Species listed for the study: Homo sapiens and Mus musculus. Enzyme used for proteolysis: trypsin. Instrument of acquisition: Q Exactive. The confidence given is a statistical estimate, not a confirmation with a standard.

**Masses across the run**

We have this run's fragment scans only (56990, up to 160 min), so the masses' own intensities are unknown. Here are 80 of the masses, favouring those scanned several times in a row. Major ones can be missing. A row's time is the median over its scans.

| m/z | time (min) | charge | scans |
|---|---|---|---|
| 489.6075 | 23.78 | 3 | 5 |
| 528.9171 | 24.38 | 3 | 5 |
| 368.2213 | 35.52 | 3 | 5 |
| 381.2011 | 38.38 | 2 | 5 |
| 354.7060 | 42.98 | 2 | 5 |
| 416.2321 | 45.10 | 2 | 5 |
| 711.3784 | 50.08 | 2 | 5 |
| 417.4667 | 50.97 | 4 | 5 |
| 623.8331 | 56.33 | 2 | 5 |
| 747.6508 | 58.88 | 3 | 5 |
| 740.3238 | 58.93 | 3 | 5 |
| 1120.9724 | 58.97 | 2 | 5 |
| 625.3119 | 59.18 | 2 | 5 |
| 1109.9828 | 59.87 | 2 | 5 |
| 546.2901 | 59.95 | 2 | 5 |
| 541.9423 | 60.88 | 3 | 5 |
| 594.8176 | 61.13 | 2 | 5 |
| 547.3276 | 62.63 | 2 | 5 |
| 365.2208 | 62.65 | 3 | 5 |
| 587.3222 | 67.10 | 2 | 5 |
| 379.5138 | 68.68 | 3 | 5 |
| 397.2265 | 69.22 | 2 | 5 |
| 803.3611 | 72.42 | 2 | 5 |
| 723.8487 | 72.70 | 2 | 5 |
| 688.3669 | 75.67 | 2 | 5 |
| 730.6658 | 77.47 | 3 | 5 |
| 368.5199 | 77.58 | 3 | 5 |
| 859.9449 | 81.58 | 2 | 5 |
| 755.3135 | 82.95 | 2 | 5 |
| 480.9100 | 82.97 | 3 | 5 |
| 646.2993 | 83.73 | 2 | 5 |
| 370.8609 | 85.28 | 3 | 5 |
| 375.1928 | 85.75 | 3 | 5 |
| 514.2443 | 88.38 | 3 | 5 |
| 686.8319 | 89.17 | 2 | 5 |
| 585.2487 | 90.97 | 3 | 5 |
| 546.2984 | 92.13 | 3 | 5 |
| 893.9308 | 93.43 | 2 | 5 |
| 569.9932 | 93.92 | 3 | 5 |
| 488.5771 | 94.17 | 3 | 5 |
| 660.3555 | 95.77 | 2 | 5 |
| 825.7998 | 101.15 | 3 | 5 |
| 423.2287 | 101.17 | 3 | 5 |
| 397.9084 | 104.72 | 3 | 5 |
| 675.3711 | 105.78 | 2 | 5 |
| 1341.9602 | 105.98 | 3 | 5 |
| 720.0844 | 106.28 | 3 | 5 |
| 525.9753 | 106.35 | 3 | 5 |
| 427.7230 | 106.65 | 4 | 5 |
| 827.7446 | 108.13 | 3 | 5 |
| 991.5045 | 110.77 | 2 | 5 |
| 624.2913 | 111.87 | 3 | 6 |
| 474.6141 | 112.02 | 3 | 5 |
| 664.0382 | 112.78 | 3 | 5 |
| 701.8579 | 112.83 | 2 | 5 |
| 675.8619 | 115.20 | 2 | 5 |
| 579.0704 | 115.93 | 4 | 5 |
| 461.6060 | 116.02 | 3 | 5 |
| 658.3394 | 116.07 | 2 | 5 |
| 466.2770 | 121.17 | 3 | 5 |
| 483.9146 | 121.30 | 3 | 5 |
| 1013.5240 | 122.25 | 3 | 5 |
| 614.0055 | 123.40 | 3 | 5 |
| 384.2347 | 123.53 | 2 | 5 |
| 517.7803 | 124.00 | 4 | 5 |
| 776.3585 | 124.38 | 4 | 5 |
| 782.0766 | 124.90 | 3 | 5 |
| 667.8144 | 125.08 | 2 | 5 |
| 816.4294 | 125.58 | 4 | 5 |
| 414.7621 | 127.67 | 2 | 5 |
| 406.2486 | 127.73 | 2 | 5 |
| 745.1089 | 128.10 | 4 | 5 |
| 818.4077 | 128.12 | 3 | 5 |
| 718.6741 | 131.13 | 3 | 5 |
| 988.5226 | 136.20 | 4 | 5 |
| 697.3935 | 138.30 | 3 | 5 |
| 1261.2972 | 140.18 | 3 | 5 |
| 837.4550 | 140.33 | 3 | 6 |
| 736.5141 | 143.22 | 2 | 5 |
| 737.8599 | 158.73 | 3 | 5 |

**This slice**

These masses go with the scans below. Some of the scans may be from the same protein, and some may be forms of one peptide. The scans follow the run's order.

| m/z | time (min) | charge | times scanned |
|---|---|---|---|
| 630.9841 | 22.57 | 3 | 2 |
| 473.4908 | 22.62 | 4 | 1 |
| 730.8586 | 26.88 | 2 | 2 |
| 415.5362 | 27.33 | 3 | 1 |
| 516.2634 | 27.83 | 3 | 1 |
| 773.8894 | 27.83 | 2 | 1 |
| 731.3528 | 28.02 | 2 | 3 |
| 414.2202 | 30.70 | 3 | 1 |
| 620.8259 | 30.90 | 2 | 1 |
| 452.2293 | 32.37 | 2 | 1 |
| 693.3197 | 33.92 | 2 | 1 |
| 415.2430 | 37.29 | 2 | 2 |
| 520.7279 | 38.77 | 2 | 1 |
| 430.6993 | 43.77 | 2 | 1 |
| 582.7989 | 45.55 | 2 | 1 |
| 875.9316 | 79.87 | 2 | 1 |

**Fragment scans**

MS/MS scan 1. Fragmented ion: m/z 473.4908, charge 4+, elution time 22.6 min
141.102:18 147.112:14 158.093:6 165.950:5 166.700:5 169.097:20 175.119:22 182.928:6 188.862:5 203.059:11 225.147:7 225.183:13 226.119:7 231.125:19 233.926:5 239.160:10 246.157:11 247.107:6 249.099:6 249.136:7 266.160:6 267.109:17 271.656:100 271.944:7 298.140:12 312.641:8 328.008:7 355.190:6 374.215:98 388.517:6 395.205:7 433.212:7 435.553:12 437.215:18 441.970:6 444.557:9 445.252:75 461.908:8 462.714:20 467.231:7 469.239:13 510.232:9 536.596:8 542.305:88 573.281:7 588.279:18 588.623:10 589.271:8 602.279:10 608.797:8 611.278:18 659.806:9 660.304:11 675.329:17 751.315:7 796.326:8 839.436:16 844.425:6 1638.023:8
Fragment annotation: 141.10 [internal-PA-CO], 158.09 [y1-NH3], 169.10 [internal-PA], 175.12 [y1], 226.12 [internal-PAG], 246.16 [y2], 247.11 [b4-NH3^2], 249.10 [internal-HE-H2O], 249.14 [b2-NH3], 266.16 [b2], 267.11 [internal-HE], 271.66 [y6^2], 298.14 [internal-PAE], 312.64 [b6^2], 374.22 [y4], 395.21 [b3], 445.25 [y5], 462.71 [b9^2], 469.24 [prec-NH3^4], 510.23 [b4], 542.31 [y6], 675.33 [b13^2], 796.33 [b8], 839.44 [y9]
Interpretation: KHEDGGGDKKPAEPAGAAR
Confidence: near certain
From: Sperm-associated antigen 1 (SPAG1, Q07617)

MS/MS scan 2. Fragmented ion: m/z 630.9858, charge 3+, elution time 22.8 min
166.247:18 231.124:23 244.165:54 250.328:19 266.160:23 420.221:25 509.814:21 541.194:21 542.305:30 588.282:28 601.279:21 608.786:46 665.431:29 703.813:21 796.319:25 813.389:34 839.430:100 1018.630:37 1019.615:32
The same neutral mass as scan 1, in a different charge state and at about the same time. The peaks in common include that scan's b2, b8, y6 and y9.
Fragment annotation: 266.16 [b2], 420.22 [y9^2], 542.31 [y6], 588.28 [y18^3], 796.32 [b8], 813.39 [y17^2], 839.43 [y9]
Interpretation: KHEDGGGDKKPAEPAGAAR
Confidence: toss-up
From: Sperm-associated antigen 1 (SPAG1, Q07617), if the peptide is right

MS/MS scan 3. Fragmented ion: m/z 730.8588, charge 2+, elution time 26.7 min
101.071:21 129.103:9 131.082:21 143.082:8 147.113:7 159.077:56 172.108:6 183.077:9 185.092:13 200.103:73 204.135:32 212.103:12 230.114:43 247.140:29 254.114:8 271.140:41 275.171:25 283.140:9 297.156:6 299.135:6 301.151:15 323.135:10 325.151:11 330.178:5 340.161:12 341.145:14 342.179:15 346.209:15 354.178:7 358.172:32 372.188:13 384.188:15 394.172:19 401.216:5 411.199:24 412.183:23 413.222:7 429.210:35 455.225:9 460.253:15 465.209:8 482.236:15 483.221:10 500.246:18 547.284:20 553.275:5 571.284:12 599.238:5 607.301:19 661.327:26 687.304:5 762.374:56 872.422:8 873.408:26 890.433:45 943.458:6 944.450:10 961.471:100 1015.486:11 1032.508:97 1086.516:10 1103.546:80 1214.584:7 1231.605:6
Fragment annotation: 101.07 [immonium Q], 129.10 [y1-H2O], 131.08 [a2], 143.08 [internal-AA], 147.11 [y1], 159.08 [b2], 172.11 [internal-AQ-CO], 200.10 [internal-AQ], 204.14 [y2], 212.10 [b3-H2O], 230.11 [b3], 271.14 [internal-AAQ], 275.17 [y3], 283.14 [internal-AQT-H2O], 301.15 [internal-AQT], 330.18 [a4], 340.16 [b4-H2O], 341.15 [b4-NH3], 342.18 [internal-AAQA], 346.21 [y4], 358.17 [b4], 372.19 [internal-AAQT], 401.22 [a5], 411.20 [b5-H2O], 412.18 [b5-NH3], 429.21 [b5], 460.25 [y5], 482.24 [b6-H2O], 483.22 [b6-NH3], 500.25 [b6], 547.28 [y6], 553.28 [b7-H2O], 571.28 [b7], 607.30 [y13-H2O^2], 661.33 [y7], 762.37 [y8], 872.42 [y9-H2O], 873.41 [y9-NH3], 890.43 [y9], 943.46 [y10-H2O], 944.45 [y10-NH3], 961.47 [y10], 1015.49 [y11-NH3], 1032.51 [y11], 1086.52 [y12-NH3], 1103.55 [y12], 1214.58 [y13-NH3], 1231.61 [y13]
Interpretation: SAAQAAAQTNSNAAGK
Confidence: near certain
From: SERPINE1 mRNA-binding protein 1 (SERBP1, Q8NC51)

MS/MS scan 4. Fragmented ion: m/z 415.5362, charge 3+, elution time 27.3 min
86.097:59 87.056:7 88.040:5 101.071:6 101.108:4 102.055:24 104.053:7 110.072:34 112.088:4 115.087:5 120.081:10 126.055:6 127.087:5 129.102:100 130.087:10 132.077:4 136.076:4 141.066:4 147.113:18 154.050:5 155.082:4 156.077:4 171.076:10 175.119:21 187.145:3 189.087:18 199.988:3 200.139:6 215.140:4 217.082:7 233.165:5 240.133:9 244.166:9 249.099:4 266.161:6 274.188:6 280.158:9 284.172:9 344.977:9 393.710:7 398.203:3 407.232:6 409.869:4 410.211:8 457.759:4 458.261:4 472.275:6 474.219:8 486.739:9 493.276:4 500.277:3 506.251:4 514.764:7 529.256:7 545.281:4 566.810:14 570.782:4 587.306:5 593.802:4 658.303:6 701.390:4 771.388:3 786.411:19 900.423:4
Fragment annotation: 86.10 [immonium L/I], 87.06 [immonium N], 101.11 [immonium K], 102.06 [immonium E], 104.05 [immonium M], 110.07 [immonium H], 129.10 [y1-H2O], 130.09 [y1-NH3], 147.11 [y1], 189.09 [a2], 217.08 [b2], 266.16 [y2-H2O], 284.17 [y2], 474.22 [b4], 506.25 [y8-NH3^2], 514.76 [y8^2], 529.26 [y4], 587.31 [b5], 658.30 [y5], 771.39 [y6], 900.42 [y7]
Interpretation: SEKELENMHK
Confidence: near certain
From: Microtubule-actin cross-linking factor 1, isoforms 1/2/3/4/5 (MACF1, Q9UPN3)

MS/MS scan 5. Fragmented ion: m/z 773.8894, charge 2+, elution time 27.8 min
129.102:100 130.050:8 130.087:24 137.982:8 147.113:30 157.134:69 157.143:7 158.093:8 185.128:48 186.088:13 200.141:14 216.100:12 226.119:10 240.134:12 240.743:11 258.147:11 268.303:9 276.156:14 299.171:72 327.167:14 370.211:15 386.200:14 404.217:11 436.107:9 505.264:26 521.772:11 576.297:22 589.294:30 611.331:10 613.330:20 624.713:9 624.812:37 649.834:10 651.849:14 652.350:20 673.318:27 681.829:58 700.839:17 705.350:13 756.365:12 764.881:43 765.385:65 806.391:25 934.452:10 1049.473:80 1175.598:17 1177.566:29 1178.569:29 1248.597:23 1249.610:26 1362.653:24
Fragment annotation: 129.10 [y1-H2O], 130.09 [y1-NH3], 147.11 [y1], 157.13 [a2], 158.09 [internal-NA-CO], 185.13 [b2], 186.09 [internal-NA], 200.14 [internal-AK], 258.15 [y2-H2O], 276.16 [y2], 299.17 [b3], 370.21 [b4], 386.20 [y3-H2O], 404.22 [y3], 505.26 [y4], 521.77 [b10^2], 576.30 [y5], 589.29 [y10^2], 613.33 [b6], 624.81 [y11^2], 673.32 [y12-NH3^2], 681.83 [y12^2], 700.84 [b13^2], 705.35 [y6], 764.88 [prec-H2O^2], 765.39 [prec-NH3^2], 806.39 [y7], 934.45 [y8], 1049.47 [y9], 1177.57 [y10], 1178.57 [y10 iso1], 1248.60 [y11], 1249.61 [y11 iso1], 1362.65 [y12]
Interpretation: AINAKDQTEATQEK
Confidence: near certain
From: Oxysterol-binding protein-related protein 8 (OSBPL8, Q9BZF1)

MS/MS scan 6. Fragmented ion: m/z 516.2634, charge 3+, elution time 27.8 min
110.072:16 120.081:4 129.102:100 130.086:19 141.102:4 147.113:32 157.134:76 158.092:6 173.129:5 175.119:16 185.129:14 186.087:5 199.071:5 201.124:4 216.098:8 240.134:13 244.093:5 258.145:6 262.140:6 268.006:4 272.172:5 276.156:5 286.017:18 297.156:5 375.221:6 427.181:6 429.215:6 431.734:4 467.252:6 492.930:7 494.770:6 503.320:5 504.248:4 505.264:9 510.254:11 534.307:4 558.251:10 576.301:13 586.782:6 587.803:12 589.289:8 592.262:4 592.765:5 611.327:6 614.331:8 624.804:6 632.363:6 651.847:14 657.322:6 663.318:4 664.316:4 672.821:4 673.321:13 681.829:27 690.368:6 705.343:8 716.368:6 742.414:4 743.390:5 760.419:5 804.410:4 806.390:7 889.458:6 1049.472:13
The same neutral mass as scan 5, in a different charge state and at about the same time. Recurring here: that scan's y4, y5, y6, y7, y9, y10^2, y11^2 and y12^2.
Fragment annotation: 129.10 [y1-H2O], 130.09 [y1-NH3], 147.11 [y1], 157.13 [a2], 158.09 [internal-NA-CO], 185.13 [b2], 186.09 [internal-NA], 216.10 [internal-DQ-CO], 244.09 [internal-DQ], 258.15 [y2-H2O], 276.16 [y2], 505.26 [y4], 510.25 [prec-H2O^3], 576.30 [y5], 589.29 [y10^2], 624.80 [y11^2], 672.82 [y12-H2O^2], 673.32 [y12-NH3^2], 681.83 [y12^2], 705.34 [y6], 806.39 [y7], 1049.47 [y9]
Interpretation: AINAKDQTEATQEK
Confidence: near certain
From: Oxysterol-binding protein-related protein 8 (OSBPL8, Q9BZF1)

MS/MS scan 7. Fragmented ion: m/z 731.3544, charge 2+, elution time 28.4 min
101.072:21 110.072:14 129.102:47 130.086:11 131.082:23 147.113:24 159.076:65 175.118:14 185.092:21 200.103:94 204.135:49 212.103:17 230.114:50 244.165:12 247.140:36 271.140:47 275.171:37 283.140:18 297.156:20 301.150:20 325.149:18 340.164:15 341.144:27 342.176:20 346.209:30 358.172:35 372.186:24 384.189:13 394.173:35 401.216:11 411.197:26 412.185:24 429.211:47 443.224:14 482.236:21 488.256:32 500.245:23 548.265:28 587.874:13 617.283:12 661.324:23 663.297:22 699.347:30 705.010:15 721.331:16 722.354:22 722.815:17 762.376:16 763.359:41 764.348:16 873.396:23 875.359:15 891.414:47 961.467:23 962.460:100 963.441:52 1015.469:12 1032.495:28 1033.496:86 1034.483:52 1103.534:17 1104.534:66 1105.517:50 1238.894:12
Compared with scan 3, the neutral mass is about 0.99 Da heavier. The peaks in common include that scan's b3, b4, b5, b6, y1, y2, y3 and y4. Shifted by that mass: that scan's y6 to 548.27, y8 to 763.36, y9 to 891.41, y10 to 962.46, y11 to 1033.50.
Fragment annotation: 101.07 [immonium Q], 129.10 [y1-H2O], 130.09 [y1-NH3], 131.08 [a2], 147.11 [y1], 159.08 [b2], 200.10 [internal-AQ], 204.14 [y2], 212.10 [b3-H2O], 230.11 [b3], 271.14 [internal-AAQ], 275.17 [y3], 283.14 [internal-AQT-H2O], 301.15 [internal-AQT], 340.16 [b4-H2O], 341.14 [b4-NH3], 342.18 [internal-AAQA], 346.21 [y4], 358.17 [b4], 372.19 [internal-AAQT], 401.22 [a5], 411.20 [b5-H2O], 412.19 [b5-NH3], 429.21 [b5], 482.24 [b6-H2O], 500.25 [b6], 548.27 [y6], 699.35 [b8], 722.35 [prec-H2O^2], 763.36 [y8], 873.40 [y9-H2O], 891.41 [y9], 962.46 [y10], 1015.47 [y11-H2O], 1033.50 [y11], 1104.53 [y12]
Interpretation: SAAQAAAQTNSN(+0.98)AAGK
Confidence: likely
Also possible: SAAQAAAQ(+0.98)TNSNAAGK (long shot); SAAQAAAQTN(+0.98)SNAAGK (long shot)
The doubt is over which residue is modified.
From: SERPINE1 mRNA-binding protein 1 (SERBP1, Q8NC51)

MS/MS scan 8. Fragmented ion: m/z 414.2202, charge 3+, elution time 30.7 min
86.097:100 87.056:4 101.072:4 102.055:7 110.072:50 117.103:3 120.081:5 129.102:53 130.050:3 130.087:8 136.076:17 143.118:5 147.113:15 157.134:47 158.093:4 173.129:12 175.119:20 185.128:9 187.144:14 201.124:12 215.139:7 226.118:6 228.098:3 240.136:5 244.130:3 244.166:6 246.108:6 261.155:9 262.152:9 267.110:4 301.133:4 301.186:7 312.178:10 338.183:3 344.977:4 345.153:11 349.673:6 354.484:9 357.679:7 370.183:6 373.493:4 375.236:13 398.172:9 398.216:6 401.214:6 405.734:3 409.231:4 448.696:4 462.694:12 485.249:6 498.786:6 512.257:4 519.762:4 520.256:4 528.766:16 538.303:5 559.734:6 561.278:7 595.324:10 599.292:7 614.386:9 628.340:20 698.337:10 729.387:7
Fragment annotation: 86.10 [immonium L/I], 87.06 [immonium N], 110.07 [immonium H], 129.10 [y1-H2O], 130.09 [y1-NH3], 136.08 [immonium Y], 147.11 [y1], 157.13 [a2], 173.13 [internal-LS-CO], 185.13 [b2], 187.14 [internal-TI-CO], 201.12 [internal-LS], 215.14 [internal-TI], 228.10 [internal-SGT-H2O], 244.13 [y2-NH3], 244.17 [a3], 246.11 [internal-SGT], 261.16 [y2], 349.67 [y5^2], 398.22 [y3], 485.25 [y8^2], 519.76 [y9-H2O^2], 520.26 [y9-NH3^2], 528.77 [y9^2], 561.28 [y4], 698.34 [y5]
Interpretation: ALSGTIHYHNK
Confidence: near certain
From: Glycerol-3-phosphate acyltransferase 3 (GPAT3, Q53EU6)

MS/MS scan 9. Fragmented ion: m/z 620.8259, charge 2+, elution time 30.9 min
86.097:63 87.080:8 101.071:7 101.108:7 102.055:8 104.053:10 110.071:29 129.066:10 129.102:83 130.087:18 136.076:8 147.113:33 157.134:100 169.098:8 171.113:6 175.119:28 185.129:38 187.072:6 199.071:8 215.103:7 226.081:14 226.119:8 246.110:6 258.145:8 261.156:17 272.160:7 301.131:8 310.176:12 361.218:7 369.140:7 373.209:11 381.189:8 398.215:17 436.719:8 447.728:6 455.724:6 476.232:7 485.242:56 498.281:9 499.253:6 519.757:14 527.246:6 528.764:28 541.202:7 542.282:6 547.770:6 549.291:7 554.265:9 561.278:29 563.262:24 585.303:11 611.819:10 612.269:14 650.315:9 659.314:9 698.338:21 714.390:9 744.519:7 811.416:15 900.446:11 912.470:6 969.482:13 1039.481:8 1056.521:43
The same neutral mass as scan 8, at another charge and at about the same time. The peaks in common include scan 8's b2, y1, y2, y3, y4, y5, y8^2 and y9^2.
Fragment annotation: 86.10 [immonium L/I], 101.11 [immonium K], 110.07 [immonium H], 129.10 [y1-H2O], 130.09 [y1-NH3], 136.08 [immonium Y], 147.11 [y1], 157.13 [a2], 185.13 [b2], 246.11 [internal-SGT], 258.15 [internal-LSG], 261.16 [y2], 272.16 [b3], 301.13 [internal-HY], 381.19 [y3-NH3], 398.22 [y3], 447.73 [y7-H2O^2], 485.24 [y8^2], 519.76 [y9-H2O^2], 528.76 [y9^2], 547.77 [b10^2], 561.28 [y4], 585.30 [y10^2], 611.82 [prec-H2O^2], 698.34 [y5], 811.42 [y6], 912.47 [y7], 969.48 [y8], 1039.48 [y9-NH3], 1056.52 [y9]
Interpretation: ALSGTIHYHNK
Confidence: near certain
From: Glycerol-3-phosphate acyltransferase 3 (GPAT3, Q53EU6)

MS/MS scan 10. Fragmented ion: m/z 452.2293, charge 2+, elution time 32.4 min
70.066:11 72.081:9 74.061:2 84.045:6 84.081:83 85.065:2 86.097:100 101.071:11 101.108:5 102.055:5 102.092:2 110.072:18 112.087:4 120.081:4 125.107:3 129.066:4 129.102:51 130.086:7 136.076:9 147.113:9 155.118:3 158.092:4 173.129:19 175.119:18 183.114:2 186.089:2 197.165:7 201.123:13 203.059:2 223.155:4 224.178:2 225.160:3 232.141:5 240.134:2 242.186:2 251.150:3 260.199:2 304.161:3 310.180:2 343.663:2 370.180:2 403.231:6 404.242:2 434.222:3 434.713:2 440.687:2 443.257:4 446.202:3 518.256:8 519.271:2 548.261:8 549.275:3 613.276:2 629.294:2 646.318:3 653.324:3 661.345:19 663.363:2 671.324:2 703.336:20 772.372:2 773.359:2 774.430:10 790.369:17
Fragment annotation: 72.08 [immonium V], 84.05 [immonium E-H2O], 86.10 [immonium L/I], 101.07 [immonium Q], 102.06 [immonium E], 112.09 [immonium R-NH3], 158.09 [y1-NH3], 173.13 [a2], 175.12 [y1], 183.11 [b2-H2O], 186.09 [internal-GQ], 201.12 [b2], 240.13 [b3-H2O], 304.16 [y2], 403.23 [y3], 518.26 [y4], 629.29 [y5-NH3], 646.32 [y5], 703.34 [y6], 790.37 [y7]
Interpretation: LSGQDVER
Confidence: near certain
From: 2-oxoglutarate dehydrogenase complex component E1 (OGDH, Q02218) (or a close relative)

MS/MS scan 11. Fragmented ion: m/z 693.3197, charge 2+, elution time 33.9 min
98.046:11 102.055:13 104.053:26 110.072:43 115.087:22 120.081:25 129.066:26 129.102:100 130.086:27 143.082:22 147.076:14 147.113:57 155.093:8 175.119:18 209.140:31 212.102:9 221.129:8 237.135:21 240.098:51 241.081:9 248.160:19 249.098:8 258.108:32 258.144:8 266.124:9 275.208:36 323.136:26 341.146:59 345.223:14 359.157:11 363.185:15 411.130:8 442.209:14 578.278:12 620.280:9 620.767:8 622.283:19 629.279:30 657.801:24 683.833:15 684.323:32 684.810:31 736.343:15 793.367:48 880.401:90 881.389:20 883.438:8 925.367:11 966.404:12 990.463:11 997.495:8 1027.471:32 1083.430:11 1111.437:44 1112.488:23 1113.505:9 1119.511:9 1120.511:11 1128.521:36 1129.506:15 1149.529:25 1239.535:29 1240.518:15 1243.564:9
Fragment annotation: 102.06 [immonium E], 104.05 [immonium M], 115.09 [a2], 129.10 [y1-H2O], 130.09 [y1-NH3], 143.08 [b2], 147.11 [y1], 240.10 [internal-AGE-H2O], 258.11 [internal-AGE], 275.21 [y2], 411.13 [b4], 622.28 [y11^2], 657.80 [y12^2], 684.32 [prec-H2O^2], 684.81 [prec-NH3^2], 925.37 [b9], 1111.44 [b11], 1239.54 [b12], 1243.56 [y11]
Interpretation: AAMDNSEIAGEKK, carrying a sodium ion in place of a proton (+21.982 Da) at an undetermined site
Confidence: very likely
From: MICOS complex subunit MIC60 (IMMT, Q16891)

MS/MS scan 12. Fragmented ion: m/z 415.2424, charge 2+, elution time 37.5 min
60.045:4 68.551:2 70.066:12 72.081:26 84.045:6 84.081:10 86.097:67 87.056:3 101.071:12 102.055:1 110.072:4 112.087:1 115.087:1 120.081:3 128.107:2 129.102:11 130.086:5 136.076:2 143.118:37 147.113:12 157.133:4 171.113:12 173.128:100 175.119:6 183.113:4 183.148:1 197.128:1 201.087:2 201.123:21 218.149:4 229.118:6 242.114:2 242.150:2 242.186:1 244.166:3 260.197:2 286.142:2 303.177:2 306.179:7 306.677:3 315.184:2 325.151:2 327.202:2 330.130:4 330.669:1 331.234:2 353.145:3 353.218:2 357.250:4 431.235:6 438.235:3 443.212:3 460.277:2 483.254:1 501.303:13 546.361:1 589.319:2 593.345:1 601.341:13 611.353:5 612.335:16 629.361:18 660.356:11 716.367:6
Fragment annotation: 60.05 [a1], 70.07 [immonium P], 84.05 [immonium Q-NH3], 84.08 [immonium K-NH3], 86.10 [immonium L/I], 101.07 [immonium Q], 129.10 [y1-H2O], 130.09 [y1-NH3], 147.11 [y1], 173.13 [a2], 183.11 [b2-H2O], 201.12 [b2], 242.11 [internal-SGP], 242.15 [y5-H2O^2], 242.19 [y2-H2O], 260.20 [y2], 306.18 [y6-H2O^2], 315.18 [y6^2], 357.25 [y3], 501.30 [y5], 611.35 [y6-H2O], 612.34 [y6-NH3], 629.36 [y6]
Interpretation: SIQSGPLK
Confidence: near certain
From: MICOS complex subunit MIC60 (IMMT, Q16891)

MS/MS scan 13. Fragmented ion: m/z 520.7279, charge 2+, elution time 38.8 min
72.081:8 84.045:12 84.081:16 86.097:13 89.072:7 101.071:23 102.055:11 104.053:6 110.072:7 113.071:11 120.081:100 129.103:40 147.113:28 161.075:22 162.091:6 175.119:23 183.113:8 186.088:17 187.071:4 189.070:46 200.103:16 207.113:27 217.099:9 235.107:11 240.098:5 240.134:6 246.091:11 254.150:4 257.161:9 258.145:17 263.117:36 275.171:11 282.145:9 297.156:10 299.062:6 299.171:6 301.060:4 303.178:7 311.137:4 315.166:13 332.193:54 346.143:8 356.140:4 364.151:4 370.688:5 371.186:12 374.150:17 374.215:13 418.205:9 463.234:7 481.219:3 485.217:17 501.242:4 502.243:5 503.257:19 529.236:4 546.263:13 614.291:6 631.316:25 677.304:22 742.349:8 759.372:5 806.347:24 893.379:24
Fragment annotation: 84.05 [immonium E-H2O], 101.07 [immonium Q], 102.06 [immonium E], 104.05 [immonium M], 120.08 [immonium F], 175.12 [y1], 207.11 [a2], 217.10 [b2-H2O], 235.11 [b2], 346.14 [b3-H2O], 364.15 [b3], 374.15 [internal-MQN], 418.21 [y3], 529.24 [y4-NH3], 546.26 [y4], 677.30 [y5], 806.35 [y6], 893.38 [y7]
Interpretation: FSEMQNER
Confidence: near certain
From: Poly(A) RNA polymerase, mitochondrial (MTPAP, Q9NVV4)

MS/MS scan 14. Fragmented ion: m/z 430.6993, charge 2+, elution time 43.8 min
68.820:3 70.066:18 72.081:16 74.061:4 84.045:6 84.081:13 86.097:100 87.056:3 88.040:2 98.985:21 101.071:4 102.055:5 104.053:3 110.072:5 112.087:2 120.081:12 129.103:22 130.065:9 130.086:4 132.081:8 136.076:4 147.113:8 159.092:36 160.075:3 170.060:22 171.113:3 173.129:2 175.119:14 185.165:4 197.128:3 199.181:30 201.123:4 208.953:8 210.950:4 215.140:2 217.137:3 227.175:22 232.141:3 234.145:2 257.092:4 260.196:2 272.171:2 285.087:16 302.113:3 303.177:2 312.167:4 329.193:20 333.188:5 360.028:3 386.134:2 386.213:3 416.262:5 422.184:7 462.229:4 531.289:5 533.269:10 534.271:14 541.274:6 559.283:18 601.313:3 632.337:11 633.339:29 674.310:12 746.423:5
Fragment annotation: 70.07 [immonium P], 74.06 [immonium T], 84.05 [immonium E-H2O], 88.04 [immonium D], 102.06 [immonium E], 112.09 [immonium R-NH3], 159.09 [immonium W], 175.12 [y1], 232.14 [y2], 302.11 [b2], 312.17 [y3-NH3], 329.19 [y3], 422.18 [prec-NH3^2], 541.27 [y5-H2O], 559.28 [y5], 674.31 [y6]
Interpretation: WDETPGR
Confidence: very likely

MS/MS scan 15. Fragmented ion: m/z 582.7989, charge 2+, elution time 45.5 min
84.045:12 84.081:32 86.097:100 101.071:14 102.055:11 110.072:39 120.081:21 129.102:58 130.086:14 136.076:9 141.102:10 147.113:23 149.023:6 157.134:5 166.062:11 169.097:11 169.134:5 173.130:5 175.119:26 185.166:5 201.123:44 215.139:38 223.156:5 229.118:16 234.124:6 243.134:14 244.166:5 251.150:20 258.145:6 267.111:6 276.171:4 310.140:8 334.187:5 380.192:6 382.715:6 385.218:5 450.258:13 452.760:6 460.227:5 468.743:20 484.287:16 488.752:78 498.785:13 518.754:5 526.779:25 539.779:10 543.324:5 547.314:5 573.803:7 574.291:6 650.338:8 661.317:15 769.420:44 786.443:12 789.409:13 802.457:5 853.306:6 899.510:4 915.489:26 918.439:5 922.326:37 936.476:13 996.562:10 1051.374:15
Fragment annotation: 84.05 [immonium E-H2O], 84.08 [immonium K-NH3], 86.10 [immonium L/I], 101.07 [immonium Q], 102.06 [immonium E], 120.08 [immonium F], 129.10 [y1-H2O], 130.09 [y1-NH3], 147.11 [y1], 201.12 [a2], 229.12 [b2], 258.15 [y2-NH3], 385.22 [y3-H2O], 460.23 [y7-NH3^2], 468.74 [y7^2], 661.32 [y5], 789.41 [y6], 936.48 [y7]
Interpretation: DIFKEEQQK
Confidence: near certain
From: Glycerol-3-phosphate acyltransferase 3 (GPAT3, Q53EU6)

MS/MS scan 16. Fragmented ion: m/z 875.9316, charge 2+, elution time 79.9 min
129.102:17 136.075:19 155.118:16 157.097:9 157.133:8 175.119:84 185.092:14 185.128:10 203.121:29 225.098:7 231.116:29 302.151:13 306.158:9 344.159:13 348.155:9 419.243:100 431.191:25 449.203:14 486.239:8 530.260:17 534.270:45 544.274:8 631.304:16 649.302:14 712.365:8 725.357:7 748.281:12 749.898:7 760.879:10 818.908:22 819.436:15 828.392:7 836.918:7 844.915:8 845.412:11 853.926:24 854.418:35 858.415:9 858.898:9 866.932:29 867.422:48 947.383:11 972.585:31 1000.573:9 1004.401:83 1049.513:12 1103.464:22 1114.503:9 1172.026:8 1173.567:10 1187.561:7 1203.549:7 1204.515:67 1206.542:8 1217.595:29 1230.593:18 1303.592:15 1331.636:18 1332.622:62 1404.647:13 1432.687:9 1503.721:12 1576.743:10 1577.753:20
Fragment annotation: 175.12 [y1], 203.12 [a2], 231.12 [b2], 302.15 [b3], 306.16 [y2], 419.24 [y3], 486.24 [b5-H2O], 534.27 [y4], 649.30 [y5], 725.36 [y13^2], 760.88 [y14^2], 866.93 [prec-H2O^2], 867.42 [prec-NH3^2], 1173.57 [y10-NH3], 1217.60 [b12], 1230.59 [y11-NH3], 1331.64 [y12-NH3], 1332.62 [b13], 1432.69 [y13-NH3], 1503.72 [y14-NH3], 1576.74 [b15]
Interpretation: VMATTGGTNLRDDIMR
Confidence: very likely
From: Probable ATP-dependent RNA helicase DDX6 (DDX6, P26196)

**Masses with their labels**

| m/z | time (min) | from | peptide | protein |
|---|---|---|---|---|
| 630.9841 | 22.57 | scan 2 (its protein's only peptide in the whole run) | KHEDGGGDKKPAEPAGAAR (uncertain) | SPAG1, if the peptide is right (rests on one peptide) |
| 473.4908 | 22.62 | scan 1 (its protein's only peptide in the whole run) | KHEDGGGDKKPAEPAGAAR | SPAG1 (rests on one peptide) |
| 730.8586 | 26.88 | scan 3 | SAAQAAAQTNSNAAGK | SERBP1 |
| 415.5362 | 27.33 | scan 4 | SEKELENMHK | MACF1 |
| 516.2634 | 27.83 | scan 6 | AINAKDQTEATQEK | OSBPL8 |
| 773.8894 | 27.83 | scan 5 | AINAKDQTEATQEK | OSBPL8 |
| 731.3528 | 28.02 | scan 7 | SAAQAAAQTNSN(+0.98)AAGK (site uncertain) | SERBP1 |
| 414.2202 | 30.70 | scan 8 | ALSGTIHYHNK | GPAT3 |
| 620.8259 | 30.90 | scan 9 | ALSGTIHYHNK | GPAT3 |
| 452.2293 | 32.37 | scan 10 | LSGQDVER | OGDH (or a close relative) |
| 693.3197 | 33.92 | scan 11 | AAMDNSEIAGEKK with a sodium ion in place of a proton (+21.982 Da); the site is not settled | IMMT |
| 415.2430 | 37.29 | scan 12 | SIQSGPLK | IMMT |
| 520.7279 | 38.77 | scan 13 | FSEMQNER | MTPAP |
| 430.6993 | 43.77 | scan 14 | WDETPGR | - |
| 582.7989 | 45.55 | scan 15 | DIFKEEQQK | GPAT3 |
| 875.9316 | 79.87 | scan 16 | VMATTGGTNLRDDIMR | DDX6 |

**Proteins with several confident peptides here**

- Scans 8, 9 and 15: 2 peptides of Glycerol-3-phosphate acyltransferase 3 (GPAT3, Q53EU6). These scans cover residues 205-215 and 413-421 of its 434 residues.
- Scans 11 and 12: 2 peptides of MICOS complex subunit MIC60 (IMMT, Q16891). These scans cover residues 103-110 and 258-270 of its 758 residues.